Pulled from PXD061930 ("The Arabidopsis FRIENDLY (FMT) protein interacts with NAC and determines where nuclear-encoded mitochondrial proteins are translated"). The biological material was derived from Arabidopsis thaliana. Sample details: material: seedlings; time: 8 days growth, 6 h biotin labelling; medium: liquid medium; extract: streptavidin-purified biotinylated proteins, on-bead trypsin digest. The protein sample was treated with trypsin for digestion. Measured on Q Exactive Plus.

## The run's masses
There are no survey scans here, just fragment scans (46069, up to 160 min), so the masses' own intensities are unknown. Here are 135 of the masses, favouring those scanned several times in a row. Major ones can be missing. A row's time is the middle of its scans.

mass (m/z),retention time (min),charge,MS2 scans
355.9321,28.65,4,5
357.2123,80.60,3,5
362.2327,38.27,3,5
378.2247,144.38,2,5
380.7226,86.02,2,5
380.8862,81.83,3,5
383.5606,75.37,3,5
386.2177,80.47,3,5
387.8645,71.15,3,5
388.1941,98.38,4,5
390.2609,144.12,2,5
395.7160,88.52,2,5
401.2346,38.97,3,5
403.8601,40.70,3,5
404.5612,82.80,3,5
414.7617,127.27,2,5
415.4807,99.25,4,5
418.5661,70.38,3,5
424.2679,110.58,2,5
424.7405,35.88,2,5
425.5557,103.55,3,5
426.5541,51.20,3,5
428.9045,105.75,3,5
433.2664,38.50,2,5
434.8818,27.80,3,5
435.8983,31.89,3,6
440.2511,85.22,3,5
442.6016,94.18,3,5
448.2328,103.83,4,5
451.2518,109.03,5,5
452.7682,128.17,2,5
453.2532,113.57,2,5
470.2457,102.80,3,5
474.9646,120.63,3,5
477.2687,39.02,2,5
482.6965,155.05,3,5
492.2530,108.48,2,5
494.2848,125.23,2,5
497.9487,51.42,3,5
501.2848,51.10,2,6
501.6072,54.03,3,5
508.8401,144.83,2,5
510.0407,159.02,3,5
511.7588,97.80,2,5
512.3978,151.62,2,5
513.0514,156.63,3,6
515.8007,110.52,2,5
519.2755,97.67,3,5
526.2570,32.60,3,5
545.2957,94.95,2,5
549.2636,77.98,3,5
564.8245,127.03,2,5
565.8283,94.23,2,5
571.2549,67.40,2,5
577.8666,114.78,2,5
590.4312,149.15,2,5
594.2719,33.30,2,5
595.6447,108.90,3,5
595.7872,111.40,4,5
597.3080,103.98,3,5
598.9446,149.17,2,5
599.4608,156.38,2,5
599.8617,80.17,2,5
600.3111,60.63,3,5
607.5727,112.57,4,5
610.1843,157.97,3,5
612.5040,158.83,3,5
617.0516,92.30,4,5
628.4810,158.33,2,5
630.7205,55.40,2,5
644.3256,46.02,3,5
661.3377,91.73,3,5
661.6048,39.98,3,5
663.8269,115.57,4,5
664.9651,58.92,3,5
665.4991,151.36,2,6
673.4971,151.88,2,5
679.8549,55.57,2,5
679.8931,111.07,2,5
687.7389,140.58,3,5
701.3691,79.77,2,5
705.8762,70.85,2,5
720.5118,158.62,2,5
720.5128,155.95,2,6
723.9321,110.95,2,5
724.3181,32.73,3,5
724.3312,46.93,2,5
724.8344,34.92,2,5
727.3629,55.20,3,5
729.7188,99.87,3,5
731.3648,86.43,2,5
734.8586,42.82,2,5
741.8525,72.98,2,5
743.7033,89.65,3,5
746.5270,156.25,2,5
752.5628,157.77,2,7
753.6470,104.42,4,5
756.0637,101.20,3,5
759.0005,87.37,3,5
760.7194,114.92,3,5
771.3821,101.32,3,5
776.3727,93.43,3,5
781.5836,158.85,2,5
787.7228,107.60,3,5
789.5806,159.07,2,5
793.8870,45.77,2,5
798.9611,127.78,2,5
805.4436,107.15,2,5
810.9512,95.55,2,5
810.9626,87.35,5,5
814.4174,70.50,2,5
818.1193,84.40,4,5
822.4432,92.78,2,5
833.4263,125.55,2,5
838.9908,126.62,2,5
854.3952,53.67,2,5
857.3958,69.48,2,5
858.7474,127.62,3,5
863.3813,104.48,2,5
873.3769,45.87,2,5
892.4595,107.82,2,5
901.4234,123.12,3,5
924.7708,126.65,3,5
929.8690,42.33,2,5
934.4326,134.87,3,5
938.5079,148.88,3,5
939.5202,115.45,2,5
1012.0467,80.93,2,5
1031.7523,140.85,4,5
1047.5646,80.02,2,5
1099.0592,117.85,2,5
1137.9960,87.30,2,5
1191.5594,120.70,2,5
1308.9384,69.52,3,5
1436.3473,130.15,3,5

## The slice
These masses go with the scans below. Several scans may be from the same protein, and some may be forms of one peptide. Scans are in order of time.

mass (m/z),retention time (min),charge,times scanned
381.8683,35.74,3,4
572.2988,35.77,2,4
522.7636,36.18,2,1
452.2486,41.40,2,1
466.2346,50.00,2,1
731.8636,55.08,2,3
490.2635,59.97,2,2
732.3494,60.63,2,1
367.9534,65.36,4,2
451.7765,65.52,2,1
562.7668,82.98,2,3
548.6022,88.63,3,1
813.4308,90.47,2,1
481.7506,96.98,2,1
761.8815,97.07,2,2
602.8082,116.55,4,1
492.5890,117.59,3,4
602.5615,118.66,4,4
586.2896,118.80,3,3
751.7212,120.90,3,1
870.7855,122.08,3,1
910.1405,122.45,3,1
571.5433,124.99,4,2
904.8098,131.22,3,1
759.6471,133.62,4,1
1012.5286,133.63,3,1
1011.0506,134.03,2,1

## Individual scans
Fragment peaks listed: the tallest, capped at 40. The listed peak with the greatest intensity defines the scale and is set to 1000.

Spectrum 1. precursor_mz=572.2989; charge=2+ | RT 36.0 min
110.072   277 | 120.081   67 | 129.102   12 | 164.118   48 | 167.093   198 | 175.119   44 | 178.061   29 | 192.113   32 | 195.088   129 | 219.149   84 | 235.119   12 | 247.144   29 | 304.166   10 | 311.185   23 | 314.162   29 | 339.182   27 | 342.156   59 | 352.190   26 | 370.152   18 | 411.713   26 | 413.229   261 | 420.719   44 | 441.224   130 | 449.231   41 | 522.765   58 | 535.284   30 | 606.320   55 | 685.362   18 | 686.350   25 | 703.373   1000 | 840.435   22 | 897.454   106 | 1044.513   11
Ranking:
#1 VFGHPASTATR (confidence 99%)
Assignments: 175.12 y1 | 535.28 y5 | 606.32 y6 | 703.37 y7 | 352.19 y7++ | 840.44 y8 | 420.72 y8++ | 897.45 y9 | 449.23 y9++ | 1044.51 y10 | 522.77 y10++ | 247.14 b2 | 304.17 b3 | 441.22 b4 | 685.36 y7-H2O | 686.35 y7-NH3 | 411.71 y8-H2O++ | 219.15 a2 | 413.23 a4 | 167.09 internal GH-CO | 195.09 internal GH | 235.12 internal HP | 342.16 internal FGH | 110.07 imm H | 120.08 imm F

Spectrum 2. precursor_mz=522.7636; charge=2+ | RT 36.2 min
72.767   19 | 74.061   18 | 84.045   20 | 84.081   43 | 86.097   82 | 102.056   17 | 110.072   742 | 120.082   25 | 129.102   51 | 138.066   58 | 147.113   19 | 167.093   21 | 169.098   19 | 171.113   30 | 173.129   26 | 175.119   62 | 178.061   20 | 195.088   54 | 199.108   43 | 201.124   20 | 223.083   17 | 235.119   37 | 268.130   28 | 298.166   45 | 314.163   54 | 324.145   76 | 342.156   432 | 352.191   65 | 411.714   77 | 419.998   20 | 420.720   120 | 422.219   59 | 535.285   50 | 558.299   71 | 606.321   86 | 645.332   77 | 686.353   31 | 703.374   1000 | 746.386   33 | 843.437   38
Against scan 1, this peptide measures about 99.07 Da lighter. The peaks in common include scan 1's y1, y5, y6, y7, y7++ and y8++. Moved by the same mass: that scan's b4 to 342.16 (b3 here).
Ranking:
#1 FGHPASTATR (confidence 99%)
Assignments: 175.12 y1 | 535.29 y5 | 606.32 y6 | 703.37 y7 | 352.19 y7++ | 420.72 y8++ | 342.16 b3 | 686.35 y7-NH3 | 411.71 y8-H2O++ | 324.15 b3-H2O | 314.16 a3 | 167.09 internal GH-CO | 169.10 internal PA | 195.09 internal GH | 235.12 internal HP | 74.06 imm T | 110.07 imm H | 120.08 imm F

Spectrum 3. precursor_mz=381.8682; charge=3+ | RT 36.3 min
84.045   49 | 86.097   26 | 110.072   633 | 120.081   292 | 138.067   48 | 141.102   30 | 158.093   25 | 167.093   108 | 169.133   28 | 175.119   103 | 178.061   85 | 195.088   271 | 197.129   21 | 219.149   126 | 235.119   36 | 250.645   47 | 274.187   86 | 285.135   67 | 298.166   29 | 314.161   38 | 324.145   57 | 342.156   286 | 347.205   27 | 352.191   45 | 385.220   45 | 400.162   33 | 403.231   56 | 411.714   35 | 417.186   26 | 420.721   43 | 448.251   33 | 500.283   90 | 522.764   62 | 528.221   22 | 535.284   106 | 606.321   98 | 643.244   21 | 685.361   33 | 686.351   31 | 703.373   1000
The same neutral mass as scan 1, in a different charge state and at about the same time. Recurring here: that scan's y1, y5, y6, y7, y7++, y8++ and y10++.
Ranking:
#1 VFGHPASTATR (confidence 99%)
Assignments: 175.12 y1 | 347.21 y3 | 448.25 y4 | 535.28 y5 | 606.32 y6 | 703.37 y7 | 352.19 y7++ | 420.72 y8++ | 522.76 y10++ | 158.09 y1-NH3 | 685.36 y7-H2O | 686.35 y7-NH3 | 411.71 y8-H2O++ | 219.15 a2 | 167.09 internal GH-CO | 195.09 internal GH | 235.12 internal HP | 342.16 internal FGH | 110.07 imm H | 120.08 imm F
Apparently also in the isolation window: FHDQDPEVR, charge 3, m/z 381.51; its peaks: 274.19 y2 | 285.14 b2 | 400.16 b3 | 403.23 y3 | 500.28 y4 | 528.22 b4 | 643.24 b5

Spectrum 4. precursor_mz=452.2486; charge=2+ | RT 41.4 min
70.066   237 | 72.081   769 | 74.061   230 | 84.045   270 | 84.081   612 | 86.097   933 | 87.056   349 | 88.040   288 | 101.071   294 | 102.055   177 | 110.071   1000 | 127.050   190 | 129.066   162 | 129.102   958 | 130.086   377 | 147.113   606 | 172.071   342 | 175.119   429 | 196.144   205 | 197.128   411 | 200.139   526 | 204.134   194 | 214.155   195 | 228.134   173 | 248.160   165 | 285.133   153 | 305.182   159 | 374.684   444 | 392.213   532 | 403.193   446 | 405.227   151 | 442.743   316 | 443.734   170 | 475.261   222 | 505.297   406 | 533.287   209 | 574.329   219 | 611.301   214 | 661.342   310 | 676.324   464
Ranking:
#1 GNNLLSTGK (confidence 99%)
Assignments: 147.11 y1 | 204.13 y2 | 305.18 y3 | 392.21 y4 | 505.30 y5 | 172.07 b2 | 129.10 y1-H2O | 130.09 y1-NH3 | 443.73 precursor-NH3++ | 74.06 imm T | 84.08 imm K-NH3 | 86.10 imm L/I | 87.06 imm N

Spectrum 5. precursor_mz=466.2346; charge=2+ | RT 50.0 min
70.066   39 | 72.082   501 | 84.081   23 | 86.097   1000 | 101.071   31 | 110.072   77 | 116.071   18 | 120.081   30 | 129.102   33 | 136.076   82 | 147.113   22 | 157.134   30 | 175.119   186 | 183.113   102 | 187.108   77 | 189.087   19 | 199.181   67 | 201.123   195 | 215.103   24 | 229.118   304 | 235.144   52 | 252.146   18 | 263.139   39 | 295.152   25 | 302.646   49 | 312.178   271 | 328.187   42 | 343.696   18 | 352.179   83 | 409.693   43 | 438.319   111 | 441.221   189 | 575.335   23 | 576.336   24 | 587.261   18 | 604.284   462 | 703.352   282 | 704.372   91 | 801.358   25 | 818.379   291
Ranking:
#1 LDVYEHR (confidence 99%)
Assignments: 175.12 y1 | 312.18 y2 | 441.22 y3 | 604.28 y4 | 302.65 y4++ | 703.35 y5 | 352.18 y5++ | 818.38 y6 | 409.69 y6++ | 229.12 b2 | 328.19 b3 | 295.15 y2-NH3 | 587.26 y4-NH3 | 801.36 y6-NH3 | 201.12 a2 | 187.11 internal DV-CO | 215.10 internal DV | 235.14 internal VY-CO | 263.14 internal VY | 72.08 imm V | 86.10 imm L/I | 110.07 imm H | 136.08 imm Y

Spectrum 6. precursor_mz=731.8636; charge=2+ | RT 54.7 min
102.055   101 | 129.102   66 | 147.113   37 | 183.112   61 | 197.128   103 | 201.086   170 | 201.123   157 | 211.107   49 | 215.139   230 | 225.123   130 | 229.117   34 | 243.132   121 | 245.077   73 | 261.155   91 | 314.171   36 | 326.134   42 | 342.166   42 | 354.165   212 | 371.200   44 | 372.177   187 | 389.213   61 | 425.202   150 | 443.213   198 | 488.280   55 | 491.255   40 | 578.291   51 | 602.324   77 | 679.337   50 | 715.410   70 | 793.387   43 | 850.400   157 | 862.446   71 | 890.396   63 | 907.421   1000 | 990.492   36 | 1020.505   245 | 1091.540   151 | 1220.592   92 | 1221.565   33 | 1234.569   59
Ranking:
#1 EIEAIGGNTSASASR (confidence 99%)
Assignments: 491.26 y5 | 578.29 y6 | 679.34 y7 | 793.39 y8 | 850.40 y9 | 907.42 y10 | 1020.51 y11 | 1091.54 y12 | 1220.59 y13 | 243.13 b2 | 372.18 b3 | 443.21 b4 | 890.40 y10-NH3 | 225.12 b2-H2O | 354.17 b3-H2O | 425.20 b4-H2O | 102.06 a1 | 215.14 a2 | 201.09 internal EA | 314.17 internal IEA
Apparently also in the isolation window: EVDEQM[Oxidation]INVQNK, charge 2, m/z 731.85; its peaks: 147.11 y1 | 229.12 b2 | 261.16 y2 | 389.21 y3 | 488.28 y4 | 602.32 y5 | 715.41 y6 | 862.45 y7 | 1234.57 y10

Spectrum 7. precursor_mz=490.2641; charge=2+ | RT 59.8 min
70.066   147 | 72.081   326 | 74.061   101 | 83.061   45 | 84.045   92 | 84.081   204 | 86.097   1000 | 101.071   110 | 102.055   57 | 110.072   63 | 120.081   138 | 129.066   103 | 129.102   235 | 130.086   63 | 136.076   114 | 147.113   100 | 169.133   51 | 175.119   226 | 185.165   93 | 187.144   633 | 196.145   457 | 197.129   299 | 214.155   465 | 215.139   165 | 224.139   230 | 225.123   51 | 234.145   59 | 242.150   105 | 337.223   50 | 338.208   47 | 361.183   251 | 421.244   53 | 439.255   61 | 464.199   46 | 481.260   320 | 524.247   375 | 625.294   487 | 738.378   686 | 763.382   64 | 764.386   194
Ranking:
#1 QILTYGER (confidence 99%)
Assignments: 175.12 y1 | 361.18 y3 | 524.25 y4 | 625.29 y5 | 738.38 y6 | 242.15 b2 | 224.14 b2-H2O | 225.12 b2-NH3 | 337.22 b3-H2O | 338.21 b3-NH3 | 439.26 b4-NH3 | 101.07 a1 | 214.16 a2 | 481.26 precursor-H2O++ | 187.14 internal LT-CO | 197.13 internal LT-H2O | 215.14 internal LT | 74.06 imm T | 84.05 imm E-H2O | 86.10 imm L/I | 102.06 imm E | 136.08 imm Y

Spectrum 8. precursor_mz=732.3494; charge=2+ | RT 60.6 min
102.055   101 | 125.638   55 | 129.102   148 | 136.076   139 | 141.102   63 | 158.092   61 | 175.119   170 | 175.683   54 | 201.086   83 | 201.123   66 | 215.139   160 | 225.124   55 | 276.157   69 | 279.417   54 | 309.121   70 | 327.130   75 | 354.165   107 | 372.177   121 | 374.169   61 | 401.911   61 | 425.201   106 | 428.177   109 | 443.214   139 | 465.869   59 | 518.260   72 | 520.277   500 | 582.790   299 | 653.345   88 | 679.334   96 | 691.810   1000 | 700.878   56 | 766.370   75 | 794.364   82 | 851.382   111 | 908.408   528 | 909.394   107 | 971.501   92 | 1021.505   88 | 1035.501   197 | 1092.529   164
Against scan 6, the neutral mass is about 0.97 Da heavier. Shared peaks include that scan's b3, b4 and y7. Shifted by that mass: that scan's y8 to 794.36, y9 to 851.38, y10 to 908.41, y12 to 1092.53.
Ranking:
#1 EIEAIGGN[Deamidated]TSASASR (confidence 98%)
Assignments: 175.12 y1 | 679.33 y7 | 794.36 y8 | 851.38 y9 | 908.41 y10 | 1092.53 y12 | 372.18 b3 | 443.21 b4 | 158.09 y1-NH3 | 225.12 b2-H2O | 354.17 b3-H2O | 425.20 b4-H2O | 102.06 a1 | 215.14 a2

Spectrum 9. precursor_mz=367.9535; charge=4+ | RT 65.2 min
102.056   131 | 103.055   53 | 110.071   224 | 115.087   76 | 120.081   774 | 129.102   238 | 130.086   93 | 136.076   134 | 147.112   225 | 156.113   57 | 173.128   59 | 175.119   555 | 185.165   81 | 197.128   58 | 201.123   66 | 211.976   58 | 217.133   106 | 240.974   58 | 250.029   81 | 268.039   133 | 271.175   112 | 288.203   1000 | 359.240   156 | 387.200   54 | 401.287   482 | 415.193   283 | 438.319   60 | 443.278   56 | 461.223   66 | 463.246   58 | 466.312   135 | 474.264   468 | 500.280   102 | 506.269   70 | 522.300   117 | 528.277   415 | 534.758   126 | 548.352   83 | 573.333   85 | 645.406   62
Ranking:
#1 DGEHKKEPFILR (confidence 90%)
Assignments: 175.12 y1 | 288.20 y2 | 401.29 y3 | 548.35 y4 | 645.41 y5 | 461.22 b8++ | 534.76 b9++ | 271.18 y2-NH3 | 102.06 imm E | 110.07 imm H | 120.08 imm F

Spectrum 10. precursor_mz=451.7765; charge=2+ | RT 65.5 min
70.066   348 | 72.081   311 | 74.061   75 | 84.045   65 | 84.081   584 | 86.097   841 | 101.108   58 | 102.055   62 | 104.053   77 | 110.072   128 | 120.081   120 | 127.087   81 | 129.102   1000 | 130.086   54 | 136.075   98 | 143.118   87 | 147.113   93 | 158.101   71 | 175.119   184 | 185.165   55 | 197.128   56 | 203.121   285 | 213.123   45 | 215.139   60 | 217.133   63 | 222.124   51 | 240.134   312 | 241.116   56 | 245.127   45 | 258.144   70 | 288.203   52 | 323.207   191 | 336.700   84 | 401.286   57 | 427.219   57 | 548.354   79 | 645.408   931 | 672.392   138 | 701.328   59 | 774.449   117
Relative to scan 9, the neutral mass is about 566.25 Da lighter. Shared peaks include that scan's y1, y2, y3, y4 and y5.
Ranking:
#1 KEPFILR (confidence 99%)
Assignments: 175.12 y1 | 288.20 y2 | 401.29 y3 | 548.35 y4 | 645.41 y5 | 323.21 y5++ | 774.45 y6 | 258.14 b2 | 240.13 b2-H2O | 241.12 b2-NH3 | 101.11 a1 | 217.13 internal PF-CO | 245.13 internal PF | 70.07 imm P | 84.05 imm E-H2O | 84.08 imm K-NH3 | 86.10 imm L/I | 102.06 imm E | 120.08 imm F

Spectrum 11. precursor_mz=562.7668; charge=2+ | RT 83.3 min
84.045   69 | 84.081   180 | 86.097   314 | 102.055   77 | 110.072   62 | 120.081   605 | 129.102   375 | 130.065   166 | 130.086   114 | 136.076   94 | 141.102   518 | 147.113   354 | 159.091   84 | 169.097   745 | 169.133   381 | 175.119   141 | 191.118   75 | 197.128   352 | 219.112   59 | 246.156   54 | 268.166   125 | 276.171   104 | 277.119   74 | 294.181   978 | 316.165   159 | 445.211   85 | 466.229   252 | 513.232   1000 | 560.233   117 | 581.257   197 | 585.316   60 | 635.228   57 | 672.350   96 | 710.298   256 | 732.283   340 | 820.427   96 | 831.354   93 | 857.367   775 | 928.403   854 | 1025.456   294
Ranking:
#1 VPAFEDGDFK (confidence 99%)
Assignments: 147.11 y1 | 294.18 y2 | 466.23 y4 | 581.26 y5 | 710.30 y6 | 857.37 y7 | 928.40 y8 | 1025.46 y9 | 513.23 y9++ | 197.13 b2 | 268.17 b3 | 831.35 b8 | 129.10 y1-H2O | 130.09 y1-NH3 | 276.17 y2-H2O | 169.13 a2 | 141.10 internal PA-CO | 169.10 internal PA | 191.12 internal AF-CO | 219.11 internal AF | 277.12 internal FE | 316.17 internal PAF | 445.21 internal PAFE | 560.23 internal PAFED | 84.05 imm E-H2O | 84.08 imm K-NH3 | 102.06 imm E | 120.08 imm F

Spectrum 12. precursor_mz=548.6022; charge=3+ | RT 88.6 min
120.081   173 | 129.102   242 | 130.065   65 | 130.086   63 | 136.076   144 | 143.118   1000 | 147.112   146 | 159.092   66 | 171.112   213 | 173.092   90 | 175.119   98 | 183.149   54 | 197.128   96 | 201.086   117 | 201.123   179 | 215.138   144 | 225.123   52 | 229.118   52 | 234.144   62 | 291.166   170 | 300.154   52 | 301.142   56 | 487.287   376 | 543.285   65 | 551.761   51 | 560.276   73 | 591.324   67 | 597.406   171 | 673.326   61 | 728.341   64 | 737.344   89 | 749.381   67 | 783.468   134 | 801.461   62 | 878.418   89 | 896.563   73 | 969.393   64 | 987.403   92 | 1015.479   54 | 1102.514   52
Ranking:
#1 GIEIESHEFDPVGSK (confidence 99%)
Assignments: 147.11 y1 | 234.14 y2 | 291.17 y3 | 487.29 y5 | 749.38 y7 | 878.42 y8 | 1015.48 y9 | 1102.51 y10 | 551.76 y10++ | 737.34 y13++ | 171.11 b2 | 300.15 b3 | 129.10 y1-H2O | 130.09 y1-NH3 | 728.34 y13-H2O++ | 143.12 a2 | 197.13 internal PV | 120.08 imm F

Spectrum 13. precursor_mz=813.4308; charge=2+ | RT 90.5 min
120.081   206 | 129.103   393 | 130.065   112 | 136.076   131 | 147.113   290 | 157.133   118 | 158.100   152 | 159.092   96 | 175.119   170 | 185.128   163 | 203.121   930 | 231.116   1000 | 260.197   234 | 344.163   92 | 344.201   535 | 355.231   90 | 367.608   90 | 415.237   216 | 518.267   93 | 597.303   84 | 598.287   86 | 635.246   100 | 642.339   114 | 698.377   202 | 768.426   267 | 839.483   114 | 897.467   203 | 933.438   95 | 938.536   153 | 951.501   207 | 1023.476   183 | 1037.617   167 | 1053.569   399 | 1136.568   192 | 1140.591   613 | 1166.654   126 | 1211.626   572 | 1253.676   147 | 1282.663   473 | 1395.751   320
Ranking:
#1 MVLAASGVEHEELLK (confidence 98%)
Assignments: 147.11 y1 | 260.20 y2 | 768.43 y6 | 897.47 y7 | 1140.59 y10 | 1211.63 y11 | 1282.66 y12 | 1395.75 y13 | 698.38 y13++ | 231.12 b2 | 344.20 b3 | 415.24 b4 | 129.10 y1-H2O | 203.12 a2 | 157.13 internal LA-CO | 185.13 internal LA | 355.23 internal VLAA

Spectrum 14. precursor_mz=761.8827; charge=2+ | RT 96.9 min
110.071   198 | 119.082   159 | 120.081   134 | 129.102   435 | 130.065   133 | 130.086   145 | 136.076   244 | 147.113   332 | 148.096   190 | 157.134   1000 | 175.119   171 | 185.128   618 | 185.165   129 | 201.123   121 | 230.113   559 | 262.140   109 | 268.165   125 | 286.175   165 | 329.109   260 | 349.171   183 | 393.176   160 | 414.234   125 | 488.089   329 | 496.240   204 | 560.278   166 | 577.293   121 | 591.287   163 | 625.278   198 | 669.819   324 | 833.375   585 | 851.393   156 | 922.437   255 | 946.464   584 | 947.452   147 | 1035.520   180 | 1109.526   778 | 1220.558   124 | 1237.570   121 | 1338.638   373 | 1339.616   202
Ranking:
#1 AITQYIAHEFSDK (confidence 99%)
Assignments: 147.11 y1 | 262.14 y2 | 349.17 y3 | 496.24 y4 | 625.28 y5 | 833.38 y7 | 946.46 y8 | 1109.53 y9 | 1338.64 y11 | 669.82 y11++ | 185.13 b2 | 286.18 b3 | 414.23 b4 | 577.29 b5 | 129.10 y1-H2O | 130.09 y1-NH3 | 1220.56 y10-NH3 | 268.17 b3-H2O | 157.13 a2 | 230.11 internal TQ | 393.18 internal TQY | 110.07 imm H | 120.08 imm F | 136.08 imm Y

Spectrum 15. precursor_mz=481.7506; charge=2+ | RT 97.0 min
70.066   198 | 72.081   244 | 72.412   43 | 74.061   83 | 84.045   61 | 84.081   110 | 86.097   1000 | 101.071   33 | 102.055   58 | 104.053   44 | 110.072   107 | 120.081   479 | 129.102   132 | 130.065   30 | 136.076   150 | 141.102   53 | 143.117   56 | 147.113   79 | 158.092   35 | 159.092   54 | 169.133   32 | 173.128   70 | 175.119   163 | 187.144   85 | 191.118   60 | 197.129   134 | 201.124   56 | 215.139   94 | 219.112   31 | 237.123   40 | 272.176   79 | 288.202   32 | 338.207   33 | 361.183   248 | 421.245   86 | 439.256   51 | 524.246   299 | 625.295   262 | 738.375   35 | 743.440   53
Relative to scan 7, this peptide measures about 17.03 Da lighter. The peaks in common include scan 7's y1, y3, y4, y5 and y6.
Ranking:
#1 [Gln->pyro-Glu]-QILTYGER (confidence 99%)
Assignments: 175.12 y1 | 361.18 y3 | 524.25 y4 | 625.30 y5 | 738.38 y6 | 338.21 b3 | 439.26 b4 | 158.09 y1-NH3 | 421.25 b4-H2O | 84.05 a1 | 197.13 a2 | 187.14 internal LT-CO | 215.14 internal LT | 74.06 imm T | 86.10 imm L/I | 101.07 imm Q | 102.06 imm E | 136.08 imm Y

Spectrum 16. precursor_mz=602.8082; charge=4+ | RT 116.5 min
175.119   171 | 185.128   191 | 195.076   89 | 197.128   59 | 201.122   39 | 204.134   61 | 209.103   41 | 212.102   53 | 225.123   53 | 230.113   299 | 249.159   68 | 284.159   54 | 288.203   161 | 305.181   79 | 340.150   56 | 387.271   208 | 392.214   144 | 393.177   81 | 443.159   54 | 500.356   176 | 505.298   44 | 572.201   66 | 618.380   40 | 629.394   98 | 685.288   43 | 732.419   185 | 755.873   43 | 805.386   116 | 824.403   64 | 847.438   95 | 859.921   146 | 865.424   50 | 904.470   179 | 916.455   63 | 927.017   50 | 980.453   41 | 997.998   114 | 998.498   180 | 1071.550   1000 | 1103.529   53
Relative to scan 4, this peptide measures about 1504.72 Da heavier. The peaks in common include scan 4's y2, y3, y4 and y5.
Ranking:
#1 AITQYIAHEFSDKGN[Deamidated]NLLSTGK (confidence 90%)
#2 AITQYIAHEFSDKGNN[Deamidated]LLSTGK (confidence 10%)
Assignments under the best match: 204.13 y2 | 305.18 y3 | 392.21 y4 | 505.30 y5 | 618.38 y6 | 732.42 y7 | 847.44 y8 | 904.47 y9 | 755.87 y14++ | 824.40 y15++ | 859.92 y16++ | 916.46 y17++ | 998.00 y18++ | 185.13 b2 | 1103.53 y20-H2O++ | 393.18 internal TQY | 998.50 y18++ isotope

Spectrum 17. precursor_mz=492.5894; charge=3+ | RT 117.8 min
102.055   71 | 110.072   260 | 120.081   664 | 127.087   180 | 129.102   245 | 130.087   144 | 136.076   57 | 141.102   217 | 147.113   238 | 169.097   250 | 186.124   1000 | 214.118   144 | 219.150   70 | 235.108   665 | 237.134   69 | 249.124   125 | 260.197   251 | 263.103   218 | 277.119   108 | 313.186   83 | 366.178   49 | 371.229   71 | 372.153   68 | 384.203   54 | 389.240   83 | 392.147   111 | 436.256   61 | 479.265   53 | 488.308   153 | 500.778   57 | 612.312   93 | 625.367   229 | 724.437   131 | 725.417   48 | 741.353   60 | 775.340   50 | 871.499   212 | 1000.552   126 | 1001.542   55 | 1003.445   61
Ranking:
#1 NVDFEFVHVELK (confidence 99%)
Assignments: 147.11 y1 | 260.20 y2 | 389.24 y3 | 488.31 y4 | 625.37 y5 | 313.19 y5++ | 724.44 y6 | 871.50 y7 | 436.26 y7++ | 1000.55 y8 | 500.78 y8++ | 214.12 b2 | 129.10 y1-H2O | 130.09 y1-NH3 | 371.23 y3-H2O | 186.12 a2 | 235.11 internal DF-CO | 237.13 internal VH | 249.12 internal FE-CO | 263.10 internal DF | 277.12 internal FE | 366.18 internal HVE | 384.20 internal FVH | 392.15 internal DFE | 479.27 internal HVEL | 102.06 imm E | 110.07 imm H | 120.08 imm F

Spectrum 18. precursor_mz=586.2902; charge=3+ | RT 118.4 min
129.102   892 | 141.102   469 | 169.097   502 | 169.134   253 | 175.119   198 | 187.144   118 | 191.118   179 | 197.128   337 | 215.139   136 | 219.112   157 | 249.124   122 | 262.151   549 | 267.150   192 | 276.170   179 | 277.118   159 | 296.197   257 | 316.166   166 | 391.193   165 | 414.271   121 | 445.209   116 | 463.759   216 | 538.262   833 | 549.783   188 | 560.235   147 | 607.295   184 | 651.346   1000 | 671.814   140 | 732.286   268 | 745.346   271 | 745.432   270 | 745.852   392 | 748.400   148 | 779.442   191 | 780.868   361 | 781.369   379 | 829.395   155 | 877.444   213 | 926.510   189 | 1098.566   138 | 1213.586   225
Ranking:
#1 VPAFEDGDFKIFESR (confidence 50%)
#2 VPAFEDGDFKLFESR (confidence 50%)
Assignments under the best match: 175.12 y1 | 262.15 y2 | 391.19 y3 | 538.26 y4 | 651.35 y5 | 779.44 y6 | 926.51 y7 | 463.76 y7++ | 1098.57 y9 | 549.78 y9++ | 1213.59 y10 | 607.30 y10++ | 671.81 y11++ | 745.35 y12++ | 780.87 y13++ | 829.40 y14++ | 197.13 b2 | 169.13 a2 | 141.10 internal PA-CO | 169.10 internal PA | 191.12 internal AF-CO | 219.11 internal AF | 249.12 internal FE-CO | 276.17 internal FK | 277.12 internal FE | 316.17 internal PAF | 445.21 internal PAFE | 560.24 internal PAFED | 745.85 y12++ isotope | 781.37 y13++ isotope

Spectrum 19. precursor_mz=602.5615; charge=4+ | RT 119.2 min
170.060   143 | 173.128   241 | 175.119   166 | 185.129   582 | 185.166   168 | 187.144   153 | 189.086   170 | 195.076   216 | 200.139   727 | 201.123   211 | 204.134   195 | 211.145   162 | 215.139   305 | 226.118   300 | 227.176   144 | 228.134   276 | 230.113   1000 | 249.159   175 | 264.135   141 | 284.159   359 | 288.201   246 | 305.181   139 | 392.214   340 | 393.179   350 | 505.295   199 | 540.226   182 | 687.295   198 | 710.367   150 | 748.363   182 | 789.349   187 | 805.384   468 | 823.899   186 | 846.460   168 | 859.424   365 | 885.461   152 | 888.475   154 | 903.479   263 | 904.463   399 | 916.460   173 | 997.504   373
Compared with scan 16, this peptide measures about 0.99 Da lighter. Recurring here: that scan's b2, y2, y3, y4 and y5. Shifted by that mass, divided by the ion's charge: scan 16's y8 to 846.46, y9 to 903.48, y15++ to 823.90, y16++ to 859.42, y18++ to 997.50.
Ranking:
#1 AITQYIAHEFSDKGNNLLSTGK (confidence 90%)
Assignments: 204.13 y2 | 305.18 y3 | 392.21 y4 | 505.30 y5 | 846.46 y8 | 903.48 y9 | 823.90 y15++ | 859.42 y16++ | 997.50 y18++ | 185.13 b2 | 393.18 internal TQY

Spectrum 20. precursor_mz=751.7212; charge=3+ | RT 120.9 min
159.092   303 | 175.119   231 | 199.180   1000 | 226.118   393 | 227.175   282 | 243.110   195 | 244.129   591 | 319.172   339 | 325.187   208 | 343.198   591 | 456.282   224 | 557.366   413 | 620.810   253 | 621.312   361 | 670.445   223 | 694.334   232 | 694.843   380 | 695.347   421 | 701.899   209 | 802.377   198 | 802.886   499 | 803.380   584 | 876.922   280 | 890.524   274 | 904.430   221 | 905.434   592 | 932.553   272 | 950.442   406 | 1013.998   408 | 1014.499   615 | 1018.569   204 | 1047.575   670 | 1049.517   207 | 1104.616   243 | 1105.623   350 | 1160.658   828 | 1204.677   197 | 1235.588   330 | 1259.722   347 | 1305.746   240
Ranking: unknown

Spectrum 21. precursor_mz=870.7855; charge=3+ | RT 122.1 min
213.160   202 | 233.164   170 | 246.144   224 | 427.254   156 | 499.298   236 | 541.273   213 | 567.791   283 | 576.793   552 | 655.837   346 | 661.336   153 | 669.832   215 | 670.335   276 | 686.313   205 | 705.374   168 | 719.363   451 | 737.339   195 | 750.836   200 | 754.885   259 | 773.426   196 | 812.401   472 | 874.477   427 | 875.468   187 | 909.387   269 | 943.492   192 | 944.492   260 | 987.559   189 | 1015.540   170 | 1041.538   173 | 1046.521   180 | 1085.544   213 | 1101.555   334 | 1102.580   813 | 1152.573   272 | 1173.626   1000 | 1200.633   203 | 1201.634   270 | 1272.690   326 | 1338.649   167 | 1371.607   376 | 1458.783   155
Ranking:
#1 LFDERPHVSAWVADITSRPSAQK (confidence 90%)
Assignments: 773.43 y7 | 874.48 y8 | 987.56 y9 | 1102.58 y10 | 1173.63 y11 | 1272.69 y12 | 1458.78 y13 | 661.34 b5 | 541.27 b9++ | 1152.57 b10 | 576.79 b10++ | 1338.65 b11 | 669.83 b11++ | 719.36 b12++ | 754.89 b13++ | 812.40 b14++ | 1085.54 y10-NH3 | 567.79 b10-H2O++ | 233.16 a2 | 670.34 b11++ isotope

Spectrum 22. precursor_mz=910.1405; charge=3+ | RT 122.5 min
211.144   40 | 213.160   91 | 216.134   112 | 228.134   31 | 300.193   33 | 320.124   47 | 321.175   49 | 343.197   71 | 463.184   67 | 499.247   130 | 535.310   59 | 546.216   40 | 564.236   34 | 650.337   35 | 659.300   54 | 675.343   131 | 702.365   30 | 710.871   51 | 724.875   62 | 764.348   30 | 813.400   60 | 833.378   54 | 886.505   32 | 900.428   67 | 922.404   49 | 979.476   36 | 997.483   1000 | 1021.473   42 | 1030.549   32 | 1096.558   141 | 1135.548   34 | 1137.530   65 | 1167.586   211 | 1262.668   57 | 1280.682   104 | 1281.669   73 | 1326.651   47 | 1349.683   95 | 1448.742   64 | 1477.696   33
Ranking:
#1 VISKPLTM[Oxidation]GSFGDVLAVPSYDTISSK (confidence 99%)
Assignments: 321.18 y3 | 535.31 y5 | 650.34 y6 | 813.40 y7 | 900.43 y8 | 997.48 y9 | 499.25 y9++ | 1096.56 y10 | 1167.59 y11 | 1280.68 y12 | 213.16 b2 | 300.19 b3 | 886.51 b8 | 1030.55 b10 | 1349.68 b13 | 675.34 b13++ | 1448.74 b14 | 724.88 b14++ | 216.13 y2-H2O | 979.48 y9-H2O | 1262.67 y12-H2O | 211.14 internal PL | 320.12 internal FGD | 463.18 internal PSYD

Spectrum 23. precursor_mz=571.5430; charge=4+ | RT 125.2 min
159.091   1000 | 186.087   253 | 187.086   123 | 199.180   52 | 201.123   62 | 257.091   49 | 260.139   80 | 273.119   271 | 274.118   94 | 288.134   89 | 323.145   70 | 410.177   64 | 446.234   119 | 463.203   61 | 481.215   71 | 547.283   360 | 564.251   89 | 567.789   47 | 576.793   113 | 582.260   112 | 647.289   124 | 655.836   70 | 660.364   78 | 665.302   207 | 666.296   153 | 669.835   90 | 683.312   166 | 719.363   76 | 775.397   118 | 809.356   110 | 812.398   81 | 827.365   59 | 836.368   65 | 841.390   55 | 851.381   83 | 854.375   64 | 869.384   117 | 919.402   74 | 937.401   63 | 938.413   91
Compared with scan 21, the neutral mass is about 327.19 Da lighter. The peaks in common include that scan's b10++, b11++, b12++ and b14++. Moved by the same mass: scan 21's y7 to 446.23 (y4 here), y8 to 547.28 (y5 here), y9 to 660.36 (y6 here), y10 to 775.40 (y7 here).
Ranking:
#1 LFDERPHVSAWVADITSRPS (confidence 90%)
Assignments: 446.23 y4 | 547.28 y5 | 660.36 y6 | 775.40 y7 | 576.79 b10++ | 669.84 b11++ | 719.36 b12++ | 812.40 b14++ | 567.79 b10-H2O++ | 159.09 imm W

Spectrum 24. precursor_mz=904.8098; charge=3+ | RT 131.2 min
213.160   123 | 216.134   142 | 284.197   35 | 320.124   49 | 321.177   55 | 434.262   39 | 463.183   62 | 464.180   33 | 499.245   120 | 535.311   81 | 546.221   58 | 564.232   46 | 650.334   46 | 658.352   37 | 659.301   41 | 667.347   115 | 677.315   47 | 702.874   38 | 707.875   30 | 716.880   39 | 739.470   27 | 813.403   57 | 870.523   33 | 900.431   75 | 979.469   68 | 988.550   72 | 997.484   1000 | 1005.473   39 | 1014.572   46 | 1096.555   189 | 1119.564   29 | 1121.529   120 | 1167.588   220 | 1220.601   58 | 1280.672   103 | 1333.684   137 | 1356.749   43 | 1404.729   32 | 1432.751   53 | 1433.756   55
Relative to scan 22, this peptide measures about 15.99 Da lighter. The peaks in common include that scan's y6, y7, y8, y9, y9++, y10, y11 and y12. Moved by the same mass, divided by the ion's charge: scan 22's b8 to 870.52, b10 to 1014.57, b13 to 1333.68, b13++ to 667.35, b14 to 1432.75.
Ranking:
#1 VISKPLTMGSFGDVLAVPSYDTISSK (confidence 99%)
Assignments: 321.18 y3 | 434.26 y4 | 535.31 y5 | 650.33 y6 | 813.40 y7 | 900.43 y8 | 997.48 y9 | 499.25 y9++ | 1096.56 y10 | 1167.59 y11 | 1280.67 y12 | 213.16 b2 | 739.47 b7 | 870.52 b8 | 1014.57 b10 | 1333.68 b13 | 667.35 b13++ | 1432.75 b14 | 716.88 b14++ | 216.13 y2-H2O | 979.47 y9-H2O | 707.88 b14-H2O++ | 284.20 internal VLA | 320.12 internal FGD | 463.18 internal PSYD | 564.23 internal PSYDT | 677.32 internal PSYDTI | 1433.76 b14 isotope

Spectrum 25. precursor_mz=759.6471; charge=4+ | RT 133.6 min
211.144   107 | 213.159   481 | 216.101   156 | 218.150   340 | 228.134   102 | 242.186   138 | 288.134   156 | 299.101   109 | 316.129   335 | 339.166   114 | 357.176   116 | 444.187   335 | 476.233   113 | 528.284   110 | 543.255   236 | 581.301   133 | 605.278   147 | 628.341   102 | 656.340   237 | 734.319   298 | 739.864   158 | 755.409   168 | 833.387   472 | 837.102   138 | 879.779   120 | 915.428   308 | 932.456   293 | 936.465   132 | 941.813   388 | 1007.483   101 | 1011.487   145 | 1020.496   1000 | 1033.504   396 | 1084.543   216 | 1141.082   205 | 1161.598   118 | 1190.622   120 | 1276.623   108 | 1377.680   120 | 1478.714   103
Ranking:
#1 LVWEQVLKPLYGMTTDKTVVEEEEAK (confidence 99%)
Assignments: 218.15 y2 | 476.23 y4 | 605.28 y5 | 734.32 y6 | 833.39 y7 | 932.46 y8 | 1033.50 y9 | 1161.60 y10 | 581.30 y10++ | 1276.62 y11 | 1377.68 y12 | 1478.71 y13 | 739.86 y13++ | 915.43 y16++ | 1020.50 y18++ | 1084.54 y19++ | 1141.08 y20++ | 1190.62 y21++ | 879.78 y23+++ | 941.81 y24+++ | 213.16 b2 | 528.28 b4 | 656.34 b5 | 755.41 b6 | 1011.49 y18-H2O++ | 628.34 a5 | 211.14 internal PL | 228.13 internal QV | 242.19 internal LK | 288.13 internal WE-CO | 316.13 internal WE | 339.17 internal EQV-H2O | 357.18 internal EQV | 444.19 internal WEQ | 543.26 internal VWEQ

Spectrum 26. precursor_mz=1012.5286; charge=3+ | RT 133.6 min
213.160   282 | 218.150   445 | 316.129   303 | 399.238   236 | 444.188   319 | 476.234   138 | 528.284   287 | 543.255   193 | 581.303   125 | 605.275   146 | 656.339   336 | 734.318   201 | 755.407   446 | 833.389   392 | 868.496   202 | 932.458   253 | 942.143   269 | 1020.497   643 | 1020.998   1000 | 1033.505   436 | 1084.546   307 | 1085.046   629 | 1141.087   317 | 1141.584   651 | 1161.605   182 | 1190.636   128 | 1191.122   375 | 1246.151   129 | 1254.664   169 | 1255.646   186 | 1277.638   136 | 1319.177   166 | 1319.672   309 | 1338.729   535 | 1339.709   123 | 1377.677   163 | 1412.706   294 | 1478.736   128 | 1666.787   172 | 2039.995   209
Same neutral mass as scan 25, in a different charge state and at about the same time. Shared peaks include scan 25's y10, y10++, y12, y13, y18++, y19++, y20++ and y21++.
Ranking:
#1 LVWEQVLKPLYGMTTDKTVVEEEEAK (confidence 99%)
Assignments: 218.15 y2 | 476.23 y4 | 605.28 y5 | 734.32 y6 | 833.39 y7 | 932.46 y8 | 1033.51 y9 | 1161.61 y10 | 581.30 y10++ | 1377.68 y12 | 1478.74 y13 | 1666.79 y15 | 2040.00 y18 | 1020.50 y18++ | 1084.55 y19++ | 1141.09 y20++ | 1190.64 y21++ | 1254.66 y22++ | 1319.18 y23++ | 213.16 b2 | 399.24 b3 | 528.28 b4 | 656.34 b5 | 755.41 b6 | 868.50 b7 | 1246.15 y22-NH3++ | 316.13 internal WE | 444.19 internal WEQ | 543.26 internal VWEQ | 1021.00 y18++ isotope | 1085.05 y19++ isotope | 1141.58 y20++ isotope | 1319.67 y23++ isotope

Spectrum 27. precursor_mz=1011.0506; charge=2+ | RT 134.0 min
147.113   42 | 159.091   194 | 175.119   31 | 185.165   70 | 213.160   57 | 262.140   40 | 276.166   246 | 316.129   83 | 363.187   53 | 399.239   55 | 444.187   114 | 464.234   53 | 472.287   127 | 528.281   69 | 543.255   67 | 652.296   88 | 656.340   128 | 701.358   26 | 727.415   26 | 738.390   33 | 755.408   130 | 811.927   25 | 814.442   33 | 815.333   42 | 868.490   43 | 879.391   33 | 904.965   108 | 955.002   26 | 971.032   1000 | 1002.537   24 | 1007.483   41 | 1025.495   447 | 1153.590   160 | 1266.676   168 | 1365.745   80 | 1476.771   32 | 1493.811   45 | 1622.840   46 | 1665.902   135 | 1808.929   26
Compared with scan 25, this peptide measures about 1014.47 Da lighter. Shared peaks include that scan's b2, b4, b5 and b6. Shifted by that mass: that scan's y13 to 464.23 (y4 here).
Ranking:
#1 LVWEQVLKPLYGMTTDK (confidence 90%)
Assignments: 147.11 y1 | 262.14 y2 | 363.19 y3 | 464.23 y4 | 652.30 y6 | 1025.50 y9 | 1153.59 y10 | 1266.68 y11 | 1365.75 y12 | 1493.81 y13 | 1622.84 y14 | 811.93 y14++ | 1808.93 y15 | 904.97 y15++ | 213.16 b2 | 399.24 b3 | 528.28 b4 | 656.34 b5 | 755.41 b6 | 868.49 b7 | 1007.48 y9-H2O | 1476.77 y13-NH3 | 185.17 a2 | 727.42 a6 | 1002.54 precursor-NH3++ | 316.13 internal WE | 444.19 internal WEQ | 543.26 internal VWEQ | 159.09 imm W

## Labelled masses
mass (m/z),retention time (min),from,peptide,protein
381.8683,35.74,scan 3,VFGHPASTATR,GSTF6 (or a close relative)
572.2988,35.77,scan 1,VFGHPASTATR,GSTF6 (or a close relative)
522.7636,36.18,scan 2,FGHPASTATR,GSTF6 (or a close relative)
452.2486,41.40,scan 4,GNNLLSTGK,GSTF6
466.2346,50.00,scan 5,LDVYEHR,GSTF6 (or a close relative)
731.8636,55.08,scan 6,EIEAIGGNTSASASR,MPPalpha1 (or a close relative)
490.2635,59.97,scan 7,QILTYGER,MPPalpha1 (or a close relative)
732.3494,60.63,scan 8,EIEAIGGN[Deamidated]TSASASR,MPPalpha1 (or a close relative)
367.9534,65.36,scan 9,DGEHKKEPFILR,GSTF6
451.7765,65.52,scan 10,KEPFILR,GSTF6
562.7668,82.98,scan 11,VPAFEDGDFK,GSTF6 (or a close relative)
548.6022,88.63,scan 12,GIEIESHEFDPVGSK,GSTF6 (or a close relative)
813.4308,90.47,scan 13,MVLAASGVEHEELLK,MPPalpha1
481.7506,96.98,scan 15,[Gln->pyro-Glu]-QILTYGER,MPPalpha1 (or a close relative)
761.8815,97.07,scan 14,AITQYIAHEFSDK,GSTF6
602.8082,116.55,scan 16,AITQYIAHEFSDKGN[Deamidated]NLLSTGK (site uncertain),GSTF6
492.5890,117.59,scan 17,NVDFEFVHVELK,GSTF6
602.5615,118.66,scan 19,AITQYIAHEFSDKGNNLLSTGK,GSTF6
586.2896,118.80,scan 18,VPAFEDGDFKIFESR (I or L uncertain),GSTF6 (or a close relative)
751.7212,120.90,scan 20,unlabelled,-
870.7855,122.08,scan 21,LFDERPHVSAWVADITSRPSAQK,GSTF6
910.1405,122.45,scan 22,VISKPLTM[Oxidation]GSFGDVLAVPSYDTISSK,MPPalpha1
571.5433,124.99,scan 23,LFDERPHVSAWVADITSRPS,GSTF6 (or a close relative)
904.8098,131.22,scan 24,VISKPLTMGSFGDVLAVPSYDTISSK,MPPalpha1
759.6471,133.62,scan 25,LVWEQVLKPLYGMTTDKTVVEEEEAK,GSTF6 (or a close relative)
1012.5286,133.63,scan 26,LVWEQVLKPLYGMTTDKTVVEEEEAK,GSTF6 (or a close relative)
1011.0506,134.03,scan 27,LVWEQVLKPLYGMTTDK,GSTF6 (or a close relative)

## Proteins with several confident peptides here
- Scans 1, 2, 3, 4, 5, 9, 10, 11, 12, 14, 16, 17, 18, 19, 21, 23, 25, 26 and 27: 16 peptides of Glutathione S-transferase F6 (GSTF6, P42760). These scans cover residues 6-16, 26-49, 55-91, 99-139, 144-150 and 184-206 of its 208 residues. 9 of the peptides could also come from a close relative.
- Scans 6, 7, 8, 13, 15, 22 and 24: 4 peptides of Probable mitochondrial-processing peptidase subunit alpha-1, mitochondrial (MPPalpha1, Q9ZU25). These scans cover residues 142-156, 258-272, 444-451 and 476-501 of its 503 residues. 2 of the peptides could also come from a close relative.